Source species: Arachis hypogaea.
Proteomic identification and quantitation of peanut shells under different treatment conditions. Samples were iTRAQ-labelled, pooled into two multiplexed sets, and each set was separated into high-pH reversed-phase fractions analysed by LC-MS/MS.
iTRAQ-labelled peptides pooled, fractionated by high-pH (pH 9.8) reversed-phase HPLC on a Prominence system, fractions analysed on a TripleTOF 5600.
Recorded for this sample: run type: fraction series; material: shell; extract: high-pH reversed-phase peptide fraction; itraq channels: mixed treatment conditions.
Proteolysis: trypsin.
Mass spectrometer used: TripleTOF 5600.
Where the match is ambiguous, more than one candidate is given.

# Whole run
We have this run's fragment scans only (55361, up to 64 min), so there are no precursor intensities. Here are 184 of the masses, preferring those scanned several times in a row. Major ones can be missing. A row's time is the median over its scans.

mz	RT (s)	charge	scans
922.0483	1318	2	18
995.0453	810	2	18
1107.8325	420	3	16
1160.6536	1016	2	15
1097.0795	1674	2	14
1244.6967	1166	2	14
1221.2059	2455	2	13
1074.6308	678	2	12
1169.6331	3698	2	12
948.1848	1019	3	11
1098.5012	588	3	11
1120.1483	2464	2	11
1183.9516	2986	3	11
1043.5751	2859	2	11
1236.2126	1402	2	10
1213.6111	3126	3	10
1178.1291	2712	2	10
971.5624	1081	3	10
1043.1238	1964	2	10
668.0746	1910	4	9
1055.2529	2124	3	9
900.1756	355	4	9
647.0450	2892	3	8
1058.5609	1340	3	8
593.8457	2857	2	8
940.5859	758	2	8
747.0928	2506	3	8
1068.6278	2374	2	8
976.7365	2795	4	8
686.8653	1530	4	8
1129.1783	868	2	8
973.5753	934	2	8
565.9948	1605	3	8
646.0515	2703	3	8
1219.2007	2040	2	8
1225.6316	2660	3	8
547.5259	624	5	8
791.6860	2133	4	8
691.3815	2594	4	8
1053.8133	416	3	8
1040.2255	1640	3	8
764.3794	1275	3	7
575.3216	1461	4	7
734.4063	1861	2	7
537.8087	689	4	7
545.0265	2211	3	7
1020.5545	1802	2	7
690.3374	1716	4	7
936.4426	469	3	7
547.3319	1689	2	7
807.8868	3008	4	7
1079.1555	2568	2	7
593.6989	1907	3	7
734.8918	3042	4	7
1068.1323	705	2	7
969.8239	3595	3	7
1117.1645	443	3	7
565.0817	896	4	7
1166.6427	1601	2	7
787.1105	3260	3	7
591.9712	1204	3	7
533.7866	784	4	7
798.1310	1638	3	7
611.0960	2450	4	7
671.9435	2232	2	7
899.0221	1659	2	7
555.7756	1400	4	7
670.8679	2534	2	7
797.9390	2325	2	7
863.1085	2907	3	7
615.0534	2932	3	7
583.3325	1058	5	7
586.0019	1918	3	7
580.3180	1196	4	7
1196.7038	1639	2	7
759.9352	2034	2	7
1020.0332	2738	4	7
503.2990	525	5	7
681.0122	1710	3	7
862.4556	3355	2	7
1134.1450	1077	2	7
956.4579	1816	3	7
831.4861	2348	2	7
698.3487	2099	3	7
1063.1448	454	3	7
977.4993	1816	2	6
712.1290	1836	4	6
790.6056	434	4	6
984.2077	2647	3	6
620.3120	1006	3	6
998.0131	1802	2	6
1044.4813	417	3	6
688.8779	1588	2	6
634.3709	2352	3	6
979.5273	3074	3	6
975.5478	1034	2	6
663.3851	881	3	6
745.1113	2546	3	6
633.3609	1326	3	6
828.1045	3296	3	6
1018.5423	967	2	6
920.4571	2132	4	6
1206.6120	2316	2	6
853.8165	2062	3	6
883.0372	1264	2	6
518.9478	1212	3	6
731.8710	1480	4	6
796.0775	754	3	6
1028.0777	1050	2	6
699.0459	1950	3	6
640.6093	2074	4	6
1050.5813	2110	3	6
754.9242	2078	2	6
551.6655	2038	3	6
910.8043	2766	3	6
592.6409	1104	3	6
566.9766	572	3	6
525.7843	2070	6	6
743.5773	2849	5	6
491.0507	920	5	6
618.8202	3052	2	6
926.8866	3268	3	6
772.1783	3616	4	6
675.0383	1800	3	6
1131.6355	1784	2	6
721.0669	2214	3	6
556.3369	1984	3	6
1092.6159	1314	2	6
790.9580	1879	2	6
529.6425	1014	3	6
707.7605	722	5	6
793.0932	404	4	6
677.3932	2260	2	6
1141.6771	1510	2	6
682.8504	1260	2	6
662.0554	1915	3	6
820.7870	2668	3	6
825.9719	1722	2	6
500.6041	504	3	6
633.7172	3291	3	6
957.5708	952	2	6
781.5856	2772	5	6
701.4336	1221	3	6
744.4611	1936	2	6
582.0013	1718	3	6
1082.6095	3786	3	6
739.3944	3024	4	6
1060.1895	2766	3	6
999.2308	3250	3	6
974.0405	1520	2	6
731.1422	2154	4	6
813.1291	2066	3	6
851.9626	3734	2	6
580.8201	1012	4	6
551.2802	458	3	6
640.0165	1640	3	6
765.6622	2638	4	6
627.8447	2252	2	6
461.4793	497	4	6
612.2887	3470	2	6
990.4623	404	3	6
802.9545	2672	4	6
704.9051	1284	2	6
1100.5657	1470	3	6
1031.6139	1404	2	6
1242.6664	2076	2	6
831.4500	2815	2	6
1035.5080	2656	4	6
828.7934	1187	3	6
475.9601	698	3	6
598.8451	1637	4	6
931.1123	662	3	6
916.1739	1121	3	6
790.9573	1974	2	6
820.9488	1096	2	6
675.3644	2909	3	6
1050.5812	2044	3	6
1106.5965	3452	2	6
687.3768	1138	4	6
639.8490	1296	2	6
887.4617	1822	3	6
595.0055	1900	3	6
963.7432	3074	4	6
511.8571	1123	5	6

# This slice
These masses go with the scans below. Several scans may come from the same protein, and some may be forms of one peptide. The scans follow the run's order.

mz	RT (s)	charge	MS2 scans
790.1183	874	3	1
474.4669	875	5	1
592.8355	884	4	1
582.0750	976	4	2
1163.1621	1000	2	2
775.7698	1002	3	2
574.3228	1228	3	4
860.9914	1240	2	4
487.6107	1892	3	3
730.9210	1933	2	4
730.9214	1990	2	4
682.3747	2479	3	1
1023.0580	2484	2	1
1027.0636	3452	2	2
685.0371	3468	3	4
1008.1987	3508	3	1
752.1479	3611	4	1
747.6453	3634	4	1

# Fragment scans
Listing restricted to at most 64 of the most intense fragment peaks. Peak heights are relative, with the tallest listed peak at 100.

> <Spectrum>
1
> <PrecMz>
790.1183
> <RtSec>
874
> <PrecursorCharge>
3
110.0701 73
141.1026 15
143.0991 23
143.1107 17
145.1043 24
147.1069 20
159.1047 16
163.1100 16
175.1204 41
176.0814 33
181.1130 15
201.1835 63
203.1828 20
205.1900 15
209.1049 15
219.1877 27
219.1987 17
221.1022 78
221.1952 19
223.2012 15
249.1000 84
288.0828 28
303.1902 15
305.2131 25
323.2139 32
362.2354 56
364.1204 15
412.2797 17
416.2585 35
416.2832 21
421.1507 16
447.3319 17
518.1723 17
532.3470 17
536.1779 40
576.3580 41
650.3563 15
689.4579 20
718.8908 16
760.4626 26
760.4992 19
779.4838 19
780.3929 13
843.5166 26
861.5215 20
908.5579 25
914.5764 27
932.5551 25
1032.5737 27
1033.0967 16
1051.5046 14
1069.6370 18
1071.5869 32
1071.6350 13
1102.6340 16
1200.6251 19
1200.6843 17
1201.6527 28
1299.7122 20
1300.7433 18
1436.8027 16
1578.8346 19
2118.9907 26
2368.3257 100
Assignments: y1 (175.1204), y5 (908.5579), y8 (1299.7122), y8++ (650.3563), y9 (1436.8027), y9++ (718.8908), b1 (362.2354), b3 (576.3580), b4 (689.4579), b5 (760.4992), b6 (861.5215), b7 (932.5551), b8 (1069.6370), b6-H2O (843.5166), b7-H2O (914.5764), a2 (447.3319), H immonium (110.0701), cleaved tag (305.2131)
Hits:
#1 (+304.21)-GITIATAHVEYETAK(+304.21)R (0.99)

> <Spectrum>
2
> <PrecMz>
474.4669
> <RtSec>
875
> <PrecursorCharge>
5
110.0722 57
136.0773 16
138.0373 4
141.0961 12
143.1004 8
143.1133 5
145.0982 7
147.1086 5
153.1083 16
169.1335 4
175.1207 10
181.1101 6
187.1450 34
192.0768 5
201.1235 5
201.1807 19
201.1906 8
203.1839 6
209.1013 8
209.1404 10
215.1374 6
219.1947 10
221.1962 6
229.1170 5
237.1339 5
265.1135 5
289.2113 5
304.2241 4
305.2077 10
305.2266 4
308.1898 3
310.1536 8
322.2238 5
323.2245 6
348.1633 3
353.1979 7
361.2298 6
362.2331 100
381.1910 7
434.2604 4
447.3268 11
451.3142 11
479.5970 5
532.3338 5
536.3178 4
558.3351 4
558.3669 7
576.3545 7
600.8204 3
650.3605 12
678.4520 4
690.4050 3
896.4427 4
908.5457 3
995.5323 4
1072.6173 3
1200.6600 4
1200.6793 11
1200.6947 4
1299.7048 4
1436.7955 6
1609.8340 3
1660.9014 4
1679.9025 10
The same neutral mass as scan 1, at another charge and at about the same time. The peaks in common include that scan's b1, b3, y1, y5, y8, y8++ and y9.
Assignments: y1 (175.1207), y3 (678.4520), y5 (908.5457), y6++ (536.3178), y7 (1200.6600), y7++ (600.8204), y8 (1299.7048), y8++ (650.3605), y9 (1436.7955), y9+++ (479.5970), y12 (1679.9025), b1 (362.2331), b3 (576.3545), y15-NH3++ (995.5323), a2 (447.3268), internal-IT-CO (187.1450), internal-VE-CO (201.1235), internal-AH (209.1013), internal-HV-CO (209.1404), internal-IT (215.1374), internal-VE (229.1170), internal-HV (237.1339), H immonium (110.0722), Y immonium (136.0773)
Hits:
#1 (+304.21)-GITIATAHVEYETAK(+304.21)R (0.99)

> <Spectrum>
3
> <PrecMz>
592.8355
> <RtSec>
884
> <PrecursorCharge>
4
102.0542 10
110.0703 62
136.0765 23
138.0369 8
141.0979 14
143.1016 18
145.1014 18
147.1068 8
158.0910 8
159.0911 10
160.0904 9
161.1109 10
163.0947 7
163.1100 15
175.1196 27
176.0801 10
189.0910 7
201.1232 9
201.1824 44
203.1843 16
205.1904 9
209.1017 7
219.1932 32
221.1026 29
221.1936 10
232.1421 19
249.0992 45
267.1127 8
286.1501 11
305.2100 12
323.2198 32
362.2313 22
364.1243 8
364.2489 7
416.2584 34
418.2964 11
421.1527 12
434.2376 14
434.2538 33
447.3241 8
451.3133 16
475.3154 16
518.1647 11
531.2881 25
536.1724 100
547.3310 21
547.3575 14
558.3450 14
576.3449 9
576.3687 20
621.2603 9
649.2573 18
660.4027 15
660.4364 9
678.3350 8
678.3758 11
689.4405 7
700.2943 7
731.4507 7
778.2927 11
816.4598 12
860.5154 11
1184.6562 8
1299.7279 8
Same neutral mass as scan 2, in a different charge state and at about the same time. Recurring here: scan 2's b1, b3, y1 and y8.
Assignments: y1 (175.1196), y8 (1299.7279), b1 (362.2313), b2 (475.3154), b3 (576.3687), b4 (689.4405), y1-NH3 (158.0910), b3-H2O (558.3450), a2 (447.3241), E immonium (102.0542), H immonium (110.0703), Y immonium (136.0765), cleaved tag (305.2100)
Hits:
#1 (+304.21)-GITIATAHVEYETAK(+304.21)R (0.90)

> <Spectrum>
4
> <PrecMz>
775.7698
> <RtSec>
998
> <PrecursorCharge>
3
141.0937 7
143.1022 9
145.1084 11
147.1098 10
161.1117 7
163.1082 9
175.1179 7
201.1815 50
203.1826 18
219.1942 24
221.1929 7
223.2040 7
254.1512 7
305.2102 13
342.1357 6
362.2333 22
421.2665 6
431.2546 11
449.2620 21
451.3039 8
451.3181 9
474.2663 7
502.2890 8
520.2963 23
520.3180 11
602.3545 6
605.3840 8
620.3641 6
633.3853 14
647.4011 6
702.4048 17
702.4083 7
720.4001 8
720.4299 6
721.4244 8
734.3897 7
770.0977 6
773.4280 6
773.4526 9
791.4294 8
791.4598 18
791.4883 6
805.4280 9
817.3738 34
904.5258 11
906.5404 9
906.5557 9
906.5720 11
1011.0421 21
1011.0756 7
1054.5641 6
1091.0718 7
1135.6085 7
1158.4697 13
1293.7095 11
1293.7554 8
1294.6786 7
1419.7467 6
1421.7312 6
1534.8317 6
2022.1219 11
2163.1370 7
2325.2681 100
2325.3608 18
Assignments: y1 (451.3181), y5 (906.5720), y9 (1293.7095), y11 (1534.8317), b1 (362.2333), b2 (449.2620), b3 (520.2963), b4 (633.3853), b5 (720.4299), b6 (791.4598), b7 (904.5258), b12 (1419.7467), b2-H2O (431.2546), b3-H2O (502.2890), b5-H2O (702.4083), b6-H2O (773.4526), a2 (421.2665), precursor-NH3+++ (770.0977), cleaved tag (305.2102)
Hits:
#1 (+304.21)-GSALSALQGTNDEIGRK(+304.21) (0.99)

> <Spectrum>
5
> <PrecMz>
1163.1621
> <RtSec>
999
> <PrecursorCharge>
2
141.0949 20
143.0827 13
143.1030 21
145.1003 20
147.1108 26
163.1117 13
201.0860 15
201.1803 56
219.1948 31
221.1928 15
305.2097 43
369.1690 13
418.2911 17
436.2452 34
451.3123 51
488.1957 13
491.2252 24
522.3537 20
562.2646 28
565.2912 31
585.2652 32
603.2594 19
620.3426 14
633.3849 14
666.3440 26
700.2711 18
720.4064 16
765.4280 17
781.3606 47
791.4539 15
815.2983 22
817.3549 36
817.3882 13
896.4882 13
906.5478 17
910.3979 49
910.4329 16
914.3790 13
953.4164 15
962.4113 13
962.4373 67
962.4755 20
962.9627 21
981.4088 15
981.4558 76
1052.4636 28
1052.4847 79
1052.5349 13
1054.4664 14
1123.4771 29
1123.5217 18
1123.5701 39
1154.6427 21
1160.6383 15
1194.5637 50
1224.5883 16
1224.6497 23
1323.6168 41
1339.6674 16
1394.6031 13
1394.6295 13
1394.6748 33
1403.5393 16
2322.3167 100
The same neutral mass as scan 4, at another charge and at about the same time. Recurring here: scan 4's b4, b6 and y1.
Assignments: y1 (451.3123), b4 (633.3849), b5 (720.4064), b6 (791.4539), precursor-NH3++ (1154.6427)
Hits:
#1 (+304.21)-GSALSALQGTNDEIGRK(+304.21) (0.90)

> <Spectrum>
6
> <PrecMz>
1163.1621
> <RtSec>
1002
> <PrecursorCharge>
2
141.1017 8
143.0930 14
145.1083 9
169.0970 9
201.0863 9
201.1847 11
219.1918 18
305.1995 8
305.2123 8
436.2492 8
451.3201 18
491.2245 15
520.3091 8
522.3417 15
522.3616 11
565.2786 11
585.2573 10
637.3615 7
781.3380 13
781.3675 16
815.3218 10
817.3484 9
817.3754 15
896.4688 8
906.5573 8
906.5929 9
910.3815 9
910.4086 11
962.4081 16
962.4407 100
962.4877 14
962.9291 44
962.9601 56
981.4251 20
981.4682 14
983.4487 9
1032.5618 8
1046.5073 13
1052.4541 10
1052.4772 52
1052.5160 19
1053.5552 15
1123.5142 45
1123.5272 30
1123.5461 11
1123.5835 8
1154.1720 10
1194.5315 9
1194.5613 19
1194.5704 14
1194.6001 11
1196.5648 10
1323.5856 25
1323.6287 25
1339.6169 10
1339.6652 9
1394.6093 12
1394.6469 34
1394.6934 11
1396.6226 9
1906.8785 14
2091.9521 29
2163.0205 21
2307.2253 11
Same neutral mass as scan 4, in a different charge state and at about the same time. Shared peaks include scan 4's b3, y1 and y5.
Assignments: y1 (451.3201), y5 (906.5573), b3 (520.3091), cleaved tag (305.2123)
Hits:
#1 (+304.21)-GSALSALQGTNDEIGRK(+304.21) (0.60)
#2 something else (0.40)

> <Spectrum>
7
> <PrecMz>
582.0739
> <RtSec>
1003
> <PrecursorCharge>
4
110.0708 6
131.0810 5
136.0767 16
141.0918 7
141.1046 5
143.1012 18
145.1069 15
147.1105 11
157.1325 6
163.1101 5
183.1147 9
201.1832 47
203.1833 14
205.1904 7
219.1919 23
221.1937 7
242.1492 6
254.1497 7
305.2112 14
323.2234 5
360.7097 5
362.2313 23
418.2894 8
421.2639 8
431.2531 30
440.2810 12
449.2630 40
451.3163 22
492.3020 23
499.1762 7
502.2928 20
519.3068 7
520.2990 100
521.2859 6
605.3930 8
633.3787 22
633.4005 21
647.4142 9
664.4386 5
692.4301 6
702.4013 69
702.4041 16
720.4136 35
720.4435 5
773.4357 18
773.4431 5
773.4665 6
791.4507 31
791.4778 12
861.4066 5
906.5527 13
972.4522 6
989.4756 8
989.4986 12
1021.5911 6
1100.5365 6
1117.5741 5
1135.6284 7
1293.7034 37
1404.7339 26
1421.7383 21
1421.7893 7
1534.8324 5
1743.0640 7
Same neutral mass as scan 4, in a different charge state and at about the same time. Shared peaks include scan 4's b3, b4, b5, b6, y1, y5, y9 and y11.
Assignments: y1 (451.3163), y3 (664.4386), y5 (906.5527), y6 (1021.5911), y7 (1135.6284), y9 (1293.7034), y10 (1421.7383), y11 (1534.8324), b1 (362.2313), b2 (449.2630), b3 (520.2990), b4 (633.3787), b5 (720.4136), b6 (791.4507), y3-NH3 (647.4142), y10-NH3 (1404.7339), b2-H2O (431.2531), b3-H2O (502.2928), b5-H2O (702.4041), b6-H2O (773.4431), a2 (421.2639), a3 (492.3020), internal-LQ (242.1492), cleaved tag (305.2112)
Hits:
#1 (+304.21)-GSALSALQGTNDEIGRK(+304.21) (0.99)

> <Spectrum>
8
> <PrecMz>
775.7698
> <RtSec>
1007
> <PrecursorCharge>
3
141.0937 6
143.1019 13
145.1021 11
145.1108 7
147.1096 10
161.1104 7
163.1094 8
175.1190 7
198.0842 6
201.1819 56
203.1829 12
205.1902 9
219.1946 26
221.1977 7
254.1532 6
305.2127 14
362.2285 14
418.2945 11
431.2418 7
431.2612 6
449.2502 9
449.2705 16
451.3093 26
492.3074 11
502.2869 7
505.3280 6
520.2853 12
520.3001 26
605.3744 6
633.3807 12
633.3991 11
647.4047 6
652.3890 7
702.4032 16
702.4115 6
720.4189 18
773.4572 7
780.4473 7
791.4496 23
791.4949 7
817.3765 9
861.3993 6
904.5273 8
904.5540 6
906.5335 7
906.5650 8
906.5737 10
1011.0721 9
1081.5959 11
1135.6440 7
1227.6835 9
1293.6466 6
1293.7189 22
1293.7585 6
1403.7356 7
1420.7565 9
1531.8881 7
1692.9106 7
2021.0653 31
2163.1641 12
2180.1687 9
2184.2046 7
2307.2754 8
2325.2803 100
The same precursor as scan 4 and at about the same time. The peaks in common include that scan's b3, b4, b5, b6, b7, y1, y5 and y9.
Assignments: y1 (451.3093), y5 (906.5650), y7 (1135.6440), y9 (1293.7189), y13 (1692.9106), b1 (362.2285), b2 (449.2705), b3 (520.3001), b4 (633.3807), b5 (720.4189), b6 (791.4496), b7 (904.5273), y3-NH3 (647.4047), y10-H2O (1403.7356), b2-H2O (431.2612), b3-H2O (502.2869), b5-H2O (702.4115), b6-H2O (773.4572), a3 (492.3074), precursor (2325.2803), cleaved tag (305.2127)
Hits:
#1 (+304.21)-GSALSALQGTNDEIGRK(+304.21) (0.99)

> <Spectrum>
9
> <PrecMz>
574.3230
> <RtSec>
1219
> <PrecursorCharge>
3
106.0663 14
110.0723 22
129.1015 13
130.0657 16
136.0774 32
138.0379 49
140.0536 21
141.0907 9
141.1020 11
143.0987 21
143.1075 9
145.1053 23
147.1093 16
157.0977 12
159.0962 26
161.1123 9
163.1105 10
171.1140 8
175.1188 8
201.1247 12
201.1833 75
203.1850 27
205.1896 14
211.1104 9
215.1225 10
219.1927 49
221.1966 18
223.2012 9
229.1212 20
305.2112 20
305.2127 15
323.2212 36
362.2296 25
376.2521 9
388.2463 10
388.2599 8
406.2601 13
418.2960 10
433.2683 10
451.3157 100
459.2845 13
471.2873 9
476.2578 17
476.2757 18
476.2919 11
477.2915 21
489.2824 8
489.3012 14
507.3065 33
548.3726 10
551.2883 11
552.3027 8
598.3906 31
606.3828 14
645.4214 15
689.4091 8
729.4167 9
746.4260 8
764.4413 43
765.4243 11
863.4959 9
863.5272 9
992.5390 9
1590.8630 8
Assignments: y1 (451.3157), y2 (598.3906), y3 (729.4167), b1 (406.2601), b2 (507.3065), b3 (606.3828), b5 (764.4413), b6 (863.5272), b7 (992.5390), b2-H2O (489.3012), b4-H2O (689.4091), b5-H2O (746.4260), cleaved tag (305.2112)
Hits:
#1 (+304.21)-TTVTGVEMFK(+304.21) (0.99)

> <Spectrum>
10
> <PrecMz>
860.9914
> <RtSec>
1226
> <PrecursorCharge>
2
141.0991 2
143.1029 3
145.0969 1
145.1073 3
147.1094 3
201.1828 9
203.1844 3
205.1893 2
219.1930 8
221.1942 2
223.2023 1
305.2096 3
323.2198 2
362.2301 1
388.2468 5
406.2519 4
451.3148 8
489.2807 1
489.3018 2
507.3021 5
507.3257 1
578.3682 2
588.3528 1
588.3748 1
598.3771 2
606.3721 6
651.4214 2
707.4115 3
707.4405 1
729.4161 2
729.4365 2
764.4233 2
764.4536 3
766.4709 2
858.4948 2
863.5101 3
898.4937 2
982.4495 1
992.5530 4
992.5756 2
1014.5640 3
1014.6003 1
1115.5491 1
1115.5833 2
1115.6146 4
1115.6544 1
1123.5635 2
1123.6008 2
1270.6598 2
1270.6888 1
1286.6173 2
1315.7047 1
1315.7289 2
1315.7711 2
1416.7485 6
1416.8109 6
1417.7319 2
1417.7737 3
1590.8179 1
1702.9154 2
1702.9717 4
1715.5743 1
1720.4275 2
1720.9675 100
The same neutral mass as scan 9, at another charge and at about the same time. Shared peaks include scan 9's b2, b3, b5, b6, b7, y1 and y2.
Assignments: y1 (451.3148), y2 (598.3771), y3 (729.4365), y6 (1014.5640), y7 (1115.6146), y9 (1315.7289), b2 (507.3021), b3 (606.3721), b4 (707.4115), b5 (764.4536), b6 (863.5101), b7 (992.5530), b8 (1123.6008), b9 (1270.6598), b2-H2O (489.3018), b3-H2O (588.3748), precursor (1720.9675), cleaved tag (305.2096)
Hits:
#1 (+304.21)-TTVTGVEMFK(+304.21) (0.99)

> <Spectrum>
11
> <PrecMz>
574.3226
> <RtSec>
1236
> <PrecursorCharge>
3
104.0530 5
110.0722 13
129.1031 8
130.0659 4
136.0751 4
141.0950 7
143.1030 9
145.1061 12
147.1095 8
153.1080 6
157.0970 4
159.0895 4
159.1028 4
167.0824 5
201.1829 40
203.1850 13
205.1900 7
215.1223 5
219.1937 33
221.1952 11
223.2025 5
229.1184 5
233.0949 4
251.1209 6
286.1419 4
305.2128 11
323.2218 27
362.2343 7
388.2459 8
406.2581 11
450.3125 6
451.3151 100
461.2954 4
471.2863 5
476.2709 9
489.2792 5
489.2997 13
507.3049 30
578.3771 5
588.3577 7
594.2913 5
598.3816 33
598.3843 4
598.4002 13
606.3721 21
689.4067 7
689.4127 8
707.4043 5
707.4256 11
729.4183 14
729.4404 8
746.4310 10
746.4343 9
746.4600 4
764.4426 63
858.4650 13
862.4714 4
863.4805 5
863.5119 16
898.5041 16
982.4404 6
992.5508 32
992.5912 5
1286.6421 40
The same precursor as scan 9 and at about the same time. The peaks in common include scan 9's b2, b3, b5, b6, b7, y1, y2 and y3.
Assignments: y1 (451.3151), y2 (598.3843), y3 (729.4183), y4 (858.4650), b1 (406.2581), b2 (507.3049), b3 (606.3721), b4 (707.4256), b5 (764.4426), b6 (863.5119), b7 (992.5508), b2-H2O (489.2997), b3-H2O (588.3577), b4-H2O (689.4127), b5-H2O (746.4343), a3 (578.3771), internal-GV-CO (129.1031), internal-GV (157.0970), internal-VE (229.1184), M immonium (104.0530), cleaved tag (305.2128)
Hits:
#1 (+304.21)-TTVTGVEMFK(+304.21) (0.99)

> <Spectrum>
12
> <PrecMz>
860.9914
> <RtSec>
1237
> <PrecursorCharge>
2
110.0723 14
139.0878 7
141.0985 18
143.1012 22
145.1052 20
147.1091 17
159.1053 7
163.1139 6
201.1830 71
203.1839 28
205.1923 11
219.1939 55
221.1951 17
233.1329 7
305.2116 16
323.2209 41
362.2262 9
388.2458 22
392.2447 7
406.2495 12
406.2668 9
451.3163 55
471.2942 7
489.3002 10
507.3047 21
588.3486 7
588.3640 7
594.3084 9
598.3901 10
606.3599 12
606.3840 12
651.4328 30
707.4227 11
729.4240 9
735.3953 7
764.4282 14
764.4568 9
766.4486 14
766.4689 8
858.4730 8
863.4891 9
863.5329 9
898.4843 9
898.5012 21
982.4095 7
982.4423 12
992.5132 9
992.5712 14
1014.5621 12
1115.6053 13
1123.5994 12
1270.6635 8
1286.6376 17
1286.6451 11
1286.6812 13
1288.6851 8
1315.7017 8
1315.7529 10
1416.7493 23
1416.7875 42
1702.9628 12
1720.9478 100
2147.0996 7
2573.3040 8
The same precursor as scan 10 and at about the same time. Shared peaks include scan 10's b8, b9, y1, y2, y3, y6, y7 and y9.
Assignments: y1 (451.3163), y2 (598.3901), y3 (729.4240), y4 (858.4730), y6 (1014.5621), y7 (1115.6053), y9 (1315.7017), b1 (406.2668), b2 (507.3047), b3 (606.3840), b4 (707.4227), b5 (764.4568), b7 (992.5712), b8 (1123.5994), b9 (1270.6635), b2-H2O (489.3002), b3-H2O (588.3640), cleaved tag (305.2116)
Hits:
#1 (+304.21)-TTVTGVEMFK(+304.21) (0.99)

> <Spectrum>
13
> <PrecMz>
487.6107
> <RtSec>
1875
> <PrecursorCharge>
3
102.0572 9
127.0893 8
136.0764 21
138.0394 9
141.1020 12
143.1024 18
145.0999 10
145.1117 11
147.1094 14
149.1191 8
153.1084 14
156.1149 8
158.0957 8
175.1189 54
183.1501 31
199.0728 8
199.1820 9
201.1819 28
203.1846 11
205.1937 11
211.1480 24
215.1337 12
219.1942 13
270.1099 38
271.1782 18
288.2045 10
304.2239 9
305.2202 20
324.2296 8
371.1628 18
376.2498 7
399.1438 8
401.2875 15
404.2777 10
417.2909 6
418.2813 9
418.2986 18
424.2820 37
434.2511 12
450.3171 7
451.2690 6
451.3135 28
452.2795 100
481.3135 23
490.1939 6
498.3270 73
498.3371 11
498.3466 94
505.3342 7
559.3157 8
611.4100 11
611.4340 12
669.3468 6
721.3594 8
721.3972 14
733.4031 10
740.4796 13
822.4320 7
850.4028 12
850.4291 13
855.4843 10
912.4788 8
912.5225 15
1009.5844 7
Assignments: y1 (175.1189), y2 (288.2045), y3 (401.2875), y4 (498.3371), y5 (611.4340), y6 (740.4796), y7 (855.4843), y8 (912.5225), y9 (1009.5844), b1 (452.2795), b4 (721.3972), b5 (850.4291), y1-NH3 (158.0957), y2-NH3 (271.1782), y4-NH3 (481.3135), a1 (424.2820), a5 (822.4320), internal-PGD (270.1099), internal-IPI (324.2296)
Hits:
#1 (+304.21)-FPGDEIPIIR (0.99)

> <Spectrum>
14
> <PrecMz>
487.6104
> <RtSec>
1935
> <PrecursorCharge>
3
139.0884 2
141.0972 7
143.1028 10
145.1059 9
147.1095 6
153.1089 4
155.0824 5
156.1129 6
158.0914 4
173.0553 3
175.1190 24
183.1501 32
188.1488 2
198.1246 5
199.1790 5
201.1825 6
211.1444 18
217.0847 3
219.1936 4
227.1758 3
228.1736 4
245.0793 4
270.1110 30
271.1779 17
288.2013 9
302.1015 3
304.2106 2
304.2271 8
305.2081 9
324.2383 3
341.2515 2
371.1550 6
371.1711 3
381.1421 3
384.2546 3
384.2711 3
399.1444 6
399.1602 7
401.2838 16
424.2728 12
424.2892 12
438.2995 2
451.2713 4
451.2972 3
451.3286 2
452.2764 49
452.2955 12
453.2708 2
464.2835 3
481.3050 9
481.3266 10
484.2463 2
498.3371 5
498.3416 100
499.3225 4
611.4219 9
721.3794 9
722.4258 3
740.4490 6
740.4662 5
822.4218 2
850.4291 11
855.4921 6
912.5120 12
Same precursor as scan 13. Shared peaks include that scan's y1, y2, y3, y4, y5, y6, y7 and y8.
Assignments: y1 (175.1190), y2 (288.2013), y3 (401.2838), y4 (498.3416), y5 (611.4219), y6 (740.4662), y7 (855.4921), y8 (912.5120), b1 (452.2764), b4 (721.3794), b5 (850.4291), y1-NH3 (158.0914), y2-NH3 (271.1779), y3-NH3 (384.2546), y4-NH3 (481.3050), a1 (424.2892), a5 (822.4218), internal-PG (155.0824), internal-GD (173.0553), internal-IP-CO (183.1501), internal-II-CO (199.1790), internal-IP (211.1444), internal-II (227.1758), internal-EIPI (453.2708)
Hits:
#1 (+304.21)-FPGDEIPIIR (0.99)

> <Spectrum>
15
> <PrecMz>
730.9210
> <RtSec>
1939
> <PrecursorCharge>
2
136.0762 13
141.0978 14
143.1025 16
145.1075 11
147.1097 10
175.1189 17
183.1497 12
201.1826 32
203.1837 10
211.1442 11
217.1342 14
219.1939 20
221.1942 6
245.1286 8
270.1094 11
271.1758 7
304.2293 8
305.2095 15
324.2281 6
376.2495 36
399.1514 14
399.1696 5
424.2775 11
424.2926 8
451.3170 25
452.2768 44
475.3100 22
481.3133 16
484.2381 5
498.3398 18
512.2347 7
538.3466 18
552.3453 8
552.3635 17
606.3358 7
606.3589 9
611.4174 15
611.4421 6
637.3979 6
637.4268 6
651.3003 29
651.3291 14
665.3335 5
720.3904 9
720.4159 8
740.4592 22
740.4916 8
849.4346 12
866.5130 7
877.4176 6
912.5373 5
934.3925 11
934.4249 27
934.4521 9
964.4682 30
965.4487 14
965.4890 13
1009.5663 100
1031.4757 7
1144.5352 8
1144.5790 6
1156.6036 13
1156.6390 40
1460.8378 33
Same neutral mass as scan 13, in a different charge state. The peaks in common include that scan's b1, y1, y4 and y9.
Assignments: y1 (175.1189), y4 (498.3398), y5 (611.4174), y6 (740.4592), y9 (1009.5663), b1 (452.2768), b3 (606.3589), y2-NH3 (271.1758), y4-NH3 (481.3133), a1 (424.2926), precursor (1460.8378), internal-PGD (270.1094), internal-IPI (324.2281), internal-PGDE (399.1514), internal-PGDEI (512.2347), cleaved tag (305.2095)
Hits:
#1 (+304.21)-FPGDEIPIIR (0.99)

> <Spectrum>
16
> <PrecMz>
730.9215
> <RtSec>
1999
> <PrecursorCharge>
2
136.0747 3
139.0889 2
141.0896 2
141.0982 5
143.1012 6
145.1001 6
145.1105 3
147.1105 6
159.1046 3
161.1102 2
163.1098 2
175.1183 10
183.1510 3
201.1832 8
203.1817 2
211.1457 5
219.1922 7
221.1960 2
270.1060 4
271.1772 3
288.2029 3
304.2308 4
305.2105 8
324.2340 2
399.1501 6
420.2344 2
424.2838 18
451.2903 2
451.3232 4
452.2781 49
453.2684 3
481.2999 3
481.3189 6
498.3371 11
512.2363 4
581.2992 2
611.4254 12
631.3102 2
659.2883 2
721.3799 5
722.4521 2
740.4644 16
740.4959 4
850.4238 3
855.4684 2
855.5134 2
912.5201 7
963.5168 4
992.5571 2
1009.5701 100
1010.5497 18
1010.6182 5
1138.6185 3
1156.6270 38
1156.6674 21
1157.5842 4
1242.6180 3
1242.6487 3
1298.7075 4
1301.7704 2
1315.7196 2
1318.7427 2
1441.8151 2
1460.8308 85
Same precursor as scan 15. Recurring here: scan 15's b1, y1, y4, y5, y6 and y9.
Assignments: y1 (175.1183), y2 (288.2029), y4 (498.3371), y5 (611.4254), y6 (740.4644), y8 (912.5201), y9 (1009.5701), b1 (452.2781), b4 (721.3799), b5 (850.4238), b6 (963.5168), y2-NH3 (271.1772), y4-NH3 (481.3189), y6-H2O (722.4521), y9-NH3 (992.5571), a1 (424.2838), precursor (1460.8308), internal-IP-CO (183.1510), internal-IP (211.1457), internal-PGD (270.1060), internal-PGDE (399.1501), internal-EIPI (453.2684), internal-PGDEI (512.2363), cleaved tag (305.2105)
Hits:
#1 (+304.21)-FPGDEIPIIR (0.99)

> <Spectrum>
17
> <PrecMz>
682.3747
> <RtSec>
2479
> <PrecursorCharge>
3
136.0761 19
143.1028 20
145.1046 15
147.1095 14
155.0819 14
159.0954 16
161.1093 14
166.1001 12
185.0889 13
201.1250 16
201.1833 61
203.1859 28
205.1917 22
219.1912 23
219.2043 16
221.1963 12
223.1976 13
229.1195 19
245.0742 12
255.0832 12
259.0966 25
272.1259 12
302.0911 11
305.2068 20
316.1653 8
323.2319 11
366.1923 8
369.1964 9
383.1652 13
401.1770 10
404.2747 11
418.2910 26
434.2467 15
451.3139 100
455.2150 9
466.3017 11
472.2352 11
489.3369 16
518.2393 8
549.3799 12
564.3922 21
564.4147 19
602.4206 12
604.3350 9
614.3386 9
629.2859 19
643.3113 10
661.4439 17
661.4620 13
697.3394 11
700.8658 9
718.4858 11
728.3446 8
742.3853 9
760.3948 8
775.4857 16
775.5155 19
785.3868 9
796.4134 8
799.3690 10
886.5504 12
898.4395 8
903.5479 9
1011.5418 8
Assignments: y1 (451.3139), y2 (564.3922), y3 (661.4620), y4 (718.4858), y5 (775.4857), y6 (903.5479), b3 (272.1259), b6 (629.2859), b7 (728.3446), b9 (898.4395), b10 (1011.5418)
Hits:
#1 VGDEVEVLGLMQGGPLK(+304.21) (0.99)

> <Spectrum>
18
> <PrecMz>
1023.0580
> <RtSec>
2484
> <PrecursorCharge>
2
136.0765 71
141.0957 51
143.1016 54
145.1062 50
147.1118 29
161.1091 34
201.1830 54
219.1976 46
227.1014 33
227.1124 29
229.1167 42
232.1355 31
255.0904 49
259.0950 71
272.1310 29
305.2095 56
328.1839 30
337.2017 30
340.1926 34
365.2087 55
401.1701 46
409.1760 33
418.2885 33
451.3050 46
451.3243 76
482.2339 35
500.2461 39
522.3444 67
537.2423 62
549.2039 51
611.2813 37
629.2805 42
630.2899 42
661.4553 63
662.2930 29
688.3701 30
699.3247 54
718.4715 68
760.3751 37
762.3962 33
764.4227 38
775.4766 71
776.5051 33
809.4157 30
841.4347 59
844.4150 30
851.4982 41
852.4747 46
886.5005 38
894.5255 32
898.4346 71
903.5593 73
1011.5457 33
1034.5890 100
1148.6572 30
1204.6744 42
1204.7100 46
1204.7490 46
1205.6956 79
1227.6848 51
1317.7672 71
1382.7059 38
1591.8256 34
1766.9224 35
Same neutral mass as scan 17, at another charge and at about the same time. Shared peaks include scan 17's b6, b9, b10, y1, y3, y4 and y6.
Assignments: y1 (451.3243), y3 (661.4553), y4 (718.4715), y6 (903.5593), y7 (1034.5890), y9 (1204.7100), y10 (1317.7672), b4 (401.1701), b6 (629.2805), b8 (841.4347), b9 (898.4346), b10 (1011.5457), b5-H2O (482.2339)
Hits:
#1 VGDEVEVLGLMQGGPLK(+304.21) (0.99)

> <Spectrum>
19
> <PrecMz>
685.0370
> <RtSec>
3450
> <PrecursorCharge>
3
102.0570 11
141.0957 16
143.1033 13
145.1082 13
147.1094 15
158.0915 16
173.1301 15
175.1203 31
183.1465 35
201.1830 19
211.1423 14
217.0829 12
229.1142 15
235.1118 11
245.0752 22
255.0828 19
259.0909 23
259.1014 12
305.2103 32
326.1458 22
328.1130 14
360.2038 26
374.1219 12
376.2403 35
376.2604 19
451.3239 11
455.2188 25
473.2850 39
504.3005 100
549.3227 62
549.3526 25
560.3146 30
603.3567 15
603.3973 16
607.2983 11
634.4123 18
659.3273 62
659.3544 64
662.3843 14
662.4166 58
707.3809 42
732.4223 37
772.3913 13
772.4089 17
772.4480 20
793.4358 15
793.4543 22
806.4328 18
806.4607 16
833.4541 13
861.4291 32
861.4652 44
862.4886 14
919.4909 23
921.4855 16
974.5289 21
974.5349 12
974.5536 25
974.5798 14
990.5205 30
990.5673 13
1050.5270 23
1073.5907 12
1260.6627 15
Assignments: y1 (175.1203), y3 (360.2038), y4 (473.2850), y5 (560.3146), y6 (707.3809), y7 (806.4607), y8 (921.4855), y9 (1050.5270), y11 (1260.6627), b3 (662.4166), b4 (793.4543), y1-NH3 (158.0915), a3 (634.4123), internal-PIED (455.2188), E immonium (102.0570)
Hits:
#1 (+304.21)-PFLMPIEDVFSIQGR (0.99)

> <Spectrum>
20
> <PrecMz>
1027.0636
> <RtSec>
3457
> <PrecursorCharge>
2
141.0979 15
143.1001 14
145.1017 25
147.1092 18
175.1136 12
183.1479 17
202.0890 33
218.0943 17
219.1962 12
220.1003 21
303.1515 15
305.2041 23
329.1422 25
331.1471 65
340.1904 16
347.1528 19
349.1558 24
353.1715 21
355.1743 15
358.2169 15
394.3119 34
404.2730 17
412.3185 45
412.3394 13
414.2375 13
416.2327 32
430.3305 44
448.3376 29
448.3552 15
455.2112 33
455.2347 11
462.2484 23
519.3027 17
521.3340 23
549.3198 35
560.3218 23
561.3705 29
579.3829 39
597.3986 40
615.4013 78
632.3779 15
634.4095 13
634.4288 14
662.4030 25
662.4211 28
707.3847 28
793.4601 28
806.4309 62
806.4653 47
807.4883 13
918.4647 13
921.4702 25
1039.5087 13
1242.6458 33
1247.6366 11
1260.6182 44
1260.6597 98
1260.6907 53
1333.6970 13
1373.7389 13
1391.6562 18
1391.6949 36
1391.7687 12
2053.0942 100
The same neutral mass as scan 19, in a different charge state and at about the same time. Recurring here: scan 19's b3, b4, y5, y6, y7, y8 and y11.
Assignments: y5 (560.3218), y6 (707.3847), y7 (806.4653), y8 (921.4702), y11 (1260.6597), y12 (1391.6949), b3 (662.4211), b4 (793.4601), y11-H2O (1242.6458), a2 (521.3340), a3 (634.4288), internal-PIED (455.2112)
Hits:
#1 (+304.21)-PFLMPIEDVFSIQGR (0.75)
#2 something else (0.25)

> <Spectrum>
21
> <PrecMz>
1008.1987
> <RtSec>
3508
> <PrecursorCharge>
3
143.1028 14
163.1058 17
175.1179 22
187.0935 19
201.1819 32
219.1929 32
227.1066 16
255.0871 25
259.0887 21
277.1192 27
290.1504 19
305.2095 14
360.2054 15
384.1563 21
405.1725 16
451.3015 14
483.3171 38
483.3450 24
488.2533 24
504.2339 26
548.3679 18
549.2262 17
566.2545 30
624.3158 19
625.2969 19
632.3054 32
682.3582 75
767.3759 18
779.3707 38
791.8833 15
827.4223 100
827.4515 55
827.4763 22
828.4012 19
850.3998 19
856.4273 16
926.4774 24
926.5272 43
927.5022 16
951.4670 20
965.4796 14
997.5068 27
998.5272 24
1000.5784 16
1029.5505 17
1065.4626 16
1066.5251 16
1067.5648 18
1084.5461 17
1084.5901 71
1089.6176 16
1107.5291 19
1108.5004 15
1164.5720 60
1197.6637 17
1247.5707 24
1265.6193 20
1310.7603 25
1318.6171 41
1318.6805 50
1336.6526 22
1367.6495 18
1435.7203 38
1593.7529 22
Assignments: y1 (175.1179), y3 (360.2054), y4 (488.2533), y7 (827.4515), y10 (1084.5901), y11 (1197.6637), y12 (1310.7603), b3 (682.3582), b6 (951.4670), b8 (1164.5720), b9 (1265.6193), b10 (1336.6526), b11 (1435.7203), y10-NH3 (1067.5648)
Hits:
#1 (+304.21)-M(+15.99)VMPGDNVTAVFELISAVPLEQGQR as its M+1 isotope (0.80)
#2 (+304.21)-MVM(+15.99)PGDNVTAVFELISAVPLEQGQR as its M+1 isotope (0.20)

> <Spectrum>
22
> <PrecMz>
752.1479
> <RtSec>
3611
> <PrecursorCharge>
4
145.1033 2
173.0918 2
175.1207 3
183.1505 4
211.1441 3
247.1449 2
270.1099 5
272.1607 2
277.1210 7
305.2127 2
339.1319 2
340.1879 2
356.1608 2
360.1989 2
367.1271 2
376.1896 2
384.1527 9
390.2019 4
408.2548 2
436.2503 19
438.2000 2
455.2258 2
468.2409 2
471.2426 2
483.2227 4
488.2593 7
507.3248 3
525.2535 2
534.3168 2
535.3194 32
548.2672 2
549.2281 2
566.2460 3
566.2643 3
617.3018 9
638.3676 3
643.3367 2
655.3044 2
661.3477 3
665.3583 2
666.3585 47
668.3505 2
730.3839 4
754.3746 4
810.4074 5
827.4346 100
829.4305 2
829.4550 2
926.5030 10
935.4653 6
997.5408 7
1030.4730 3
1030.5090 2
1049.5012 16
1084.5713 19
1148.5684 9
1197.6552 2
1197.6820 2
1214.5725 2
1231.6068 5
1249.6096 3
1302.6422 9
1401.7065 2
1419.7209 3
Assignments: y1 (175.1207), y3 (360.1989), y4 (488.2593), y5 (617.3018), y6 (730.3839), y7 (827.4346), y8 (926.5030), y9 (997.5408), y10 (1084.5713), y11 (1197.6552), y24++++ (643.3367), b1 (436.2503), b2 (535.3194), b3 (666.3585), b6 (935.4653), b7 (1049.5012), b8 (1148.5684), b9 (1249.6096), b11 (1419.7209), y7-NH3 (810.4074), b9-H2O (1231.6068), b10-H2O (1302.6422), b11-H2O (1401.7065), a1 (408.2548), a2 (507.3248), a3 (638.3676), internal-TA (173.0918), internal-PL-CO (183.1505), internal-PL (211.1441), internal-VF (247.1449), internal-PGD (270.1099), internal-VTA (272.1607), internal-PLE (340.1879), internal-PGDN (384.1527), internal-FEL (390.2019), internal-PLEQ (468.2409), cleaved tag (305.2127)
Hits:
#1 (+304.21)-MVMPGDNVTAVFELISAVPLEQGQR (0.99)

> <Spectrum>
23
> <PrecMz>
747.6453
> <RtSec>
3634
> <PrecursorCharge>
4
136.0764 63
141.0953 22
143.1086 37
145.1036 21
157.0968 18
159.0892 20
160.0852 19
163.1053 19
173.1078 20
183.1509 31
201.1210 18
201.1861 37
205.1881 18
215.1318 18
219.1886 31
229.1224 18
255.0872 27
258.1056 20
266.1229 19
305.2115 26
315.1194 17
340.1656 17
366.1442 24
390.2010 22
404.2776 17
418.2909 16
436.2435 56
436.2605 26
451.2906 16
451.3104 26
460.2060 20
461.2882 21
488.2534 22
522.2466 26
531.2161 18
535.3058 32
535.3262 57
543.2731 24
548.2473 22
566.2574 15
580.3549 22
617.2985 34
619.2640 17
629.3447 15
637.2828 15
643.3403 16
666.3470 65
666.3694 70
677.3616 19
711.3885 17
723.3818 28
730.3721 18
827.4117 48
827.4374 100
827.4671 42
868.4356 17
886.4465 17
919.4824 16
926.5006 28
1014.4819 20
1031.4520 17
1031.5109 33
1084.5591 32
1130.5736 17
Assignments: y4 (488.2534), y5 (617.2985), y6 (730.3721), y7 (827.4374), y8 (926.5006), y10 (1084.5591), b1 (436.2605), b2 (535.3262), b3 (666.3694), b7 (1031.5109), b8 (1130.5736), y13-H2O++ (711.3885), b7-NH3 (1014.4819), internal-FEL (390.2010), internal-PGD(-18.01)NVT (566.2574), cleaved tag (305.2115)
Hits:
#1 (+304.21)-MVMPGD(-18.01)NVTAVFELISAVPLEQGQR (0.35)
#2 something else (0.65)

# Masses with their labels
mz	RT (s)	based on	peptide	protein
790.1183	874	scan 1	(+304.21)-GITIATAHVEYETAK(+304.21)R	Elongation factor Tu (A0A444YGW9)
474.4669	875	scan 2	(+304.21)-GITIATAHVEYETAK(+304.21)R	Elongation factor Tu (A0A444YGW9)
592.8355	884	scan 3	(+304.21)-GITIATAHVEYETAK(+304.21)R	Elongation factor Tu (A0A444YGW9)
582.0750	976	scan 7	(+304.21)-GSALSALQGTNDEIGRK(+304.21)	Elongation factor Tu (A0A444YGW9)
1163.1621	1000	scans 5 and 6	(+304.21)-GSALSALQGTNDEIGRK(+304.21)	Elongation factor Tu (A0A444YGW9)
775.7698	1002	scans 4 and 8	(+304.21)-GSALSALQGTNDEIGRK(+304.21)	Elongation factor Tu (A0A444YGW9)
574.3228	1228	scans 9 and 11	(+304.21)-TTVTGVEMFK(+304.21)	Elongation factor Tu (A0A444YGW9)
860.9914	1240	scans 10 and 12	(+304.21)-TTVTGVEMFK(+304.21)	Elongation factor Tu (A0A444YGW9)
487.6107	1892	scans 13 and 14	(+304.21)-FPGDEIPIIR	Elongation factor Tu (A0A444YGW9)
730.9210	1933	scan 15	(+304.21)-FPGDEIPIIR	Elongation factor Tu (A0A444YGW9)
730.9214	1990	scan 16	(+304.21)-FPGDEIPIIR	Elongation factor Tu (A0A444YGW9)
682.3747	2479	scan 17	VGDEVEVLGLMQGGPLK(+304.21)	Elongation factor Tu (A0A444YGW9)
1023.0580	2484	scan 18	VGDEVEVLGLMQGGPLK(+304.21)	Elongation factor Tu (A0A444YGW9)
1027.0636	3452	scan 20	(+304.21)-PFLMPIEDVFSIQGR (uncertain)	Elongation factor Tu (A0A444YGW9), if the peptide is right
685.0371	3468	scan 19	(+304.21)-PFLMPIEDVFSIQGR	Elongation factor Tu (A0A444YGW9)
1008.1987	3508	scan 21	(+304.21)-M(+15.99)VMPGDNVTAVFELISAVPLEQGQR as its M+1 isotope (site uncertain)	Elongation factor Tu (A0A444YGW9)
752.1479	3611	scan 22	(+304.21)-MVMPGDNVTAVFELISAVPLEQGQR	Elongation factor Tu (A0A444YGW9)
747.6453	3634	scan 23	(+304.21)-MVMPGD(-18.01)NVTAVFELISAVPLEQGQR (only a guess)	Elongation factor Tu (A0A444YGW9), if the peptide is right

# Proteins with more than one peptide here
- Scans 1, 2, 3, 4, 5, 7, 8, 9, 10, 11, 12, 13, 14, 15, 16, 17, 18, 19, 21 and 22: 7 peptides of Elongation factor Tu (Ahy_B06g080075, A0A444YGW9). These scans cover residues 116-131, 219-245, 268-282, 297-323 and 410-434 of its 454 residues. Scans 6, 20 and 23 may belong here too.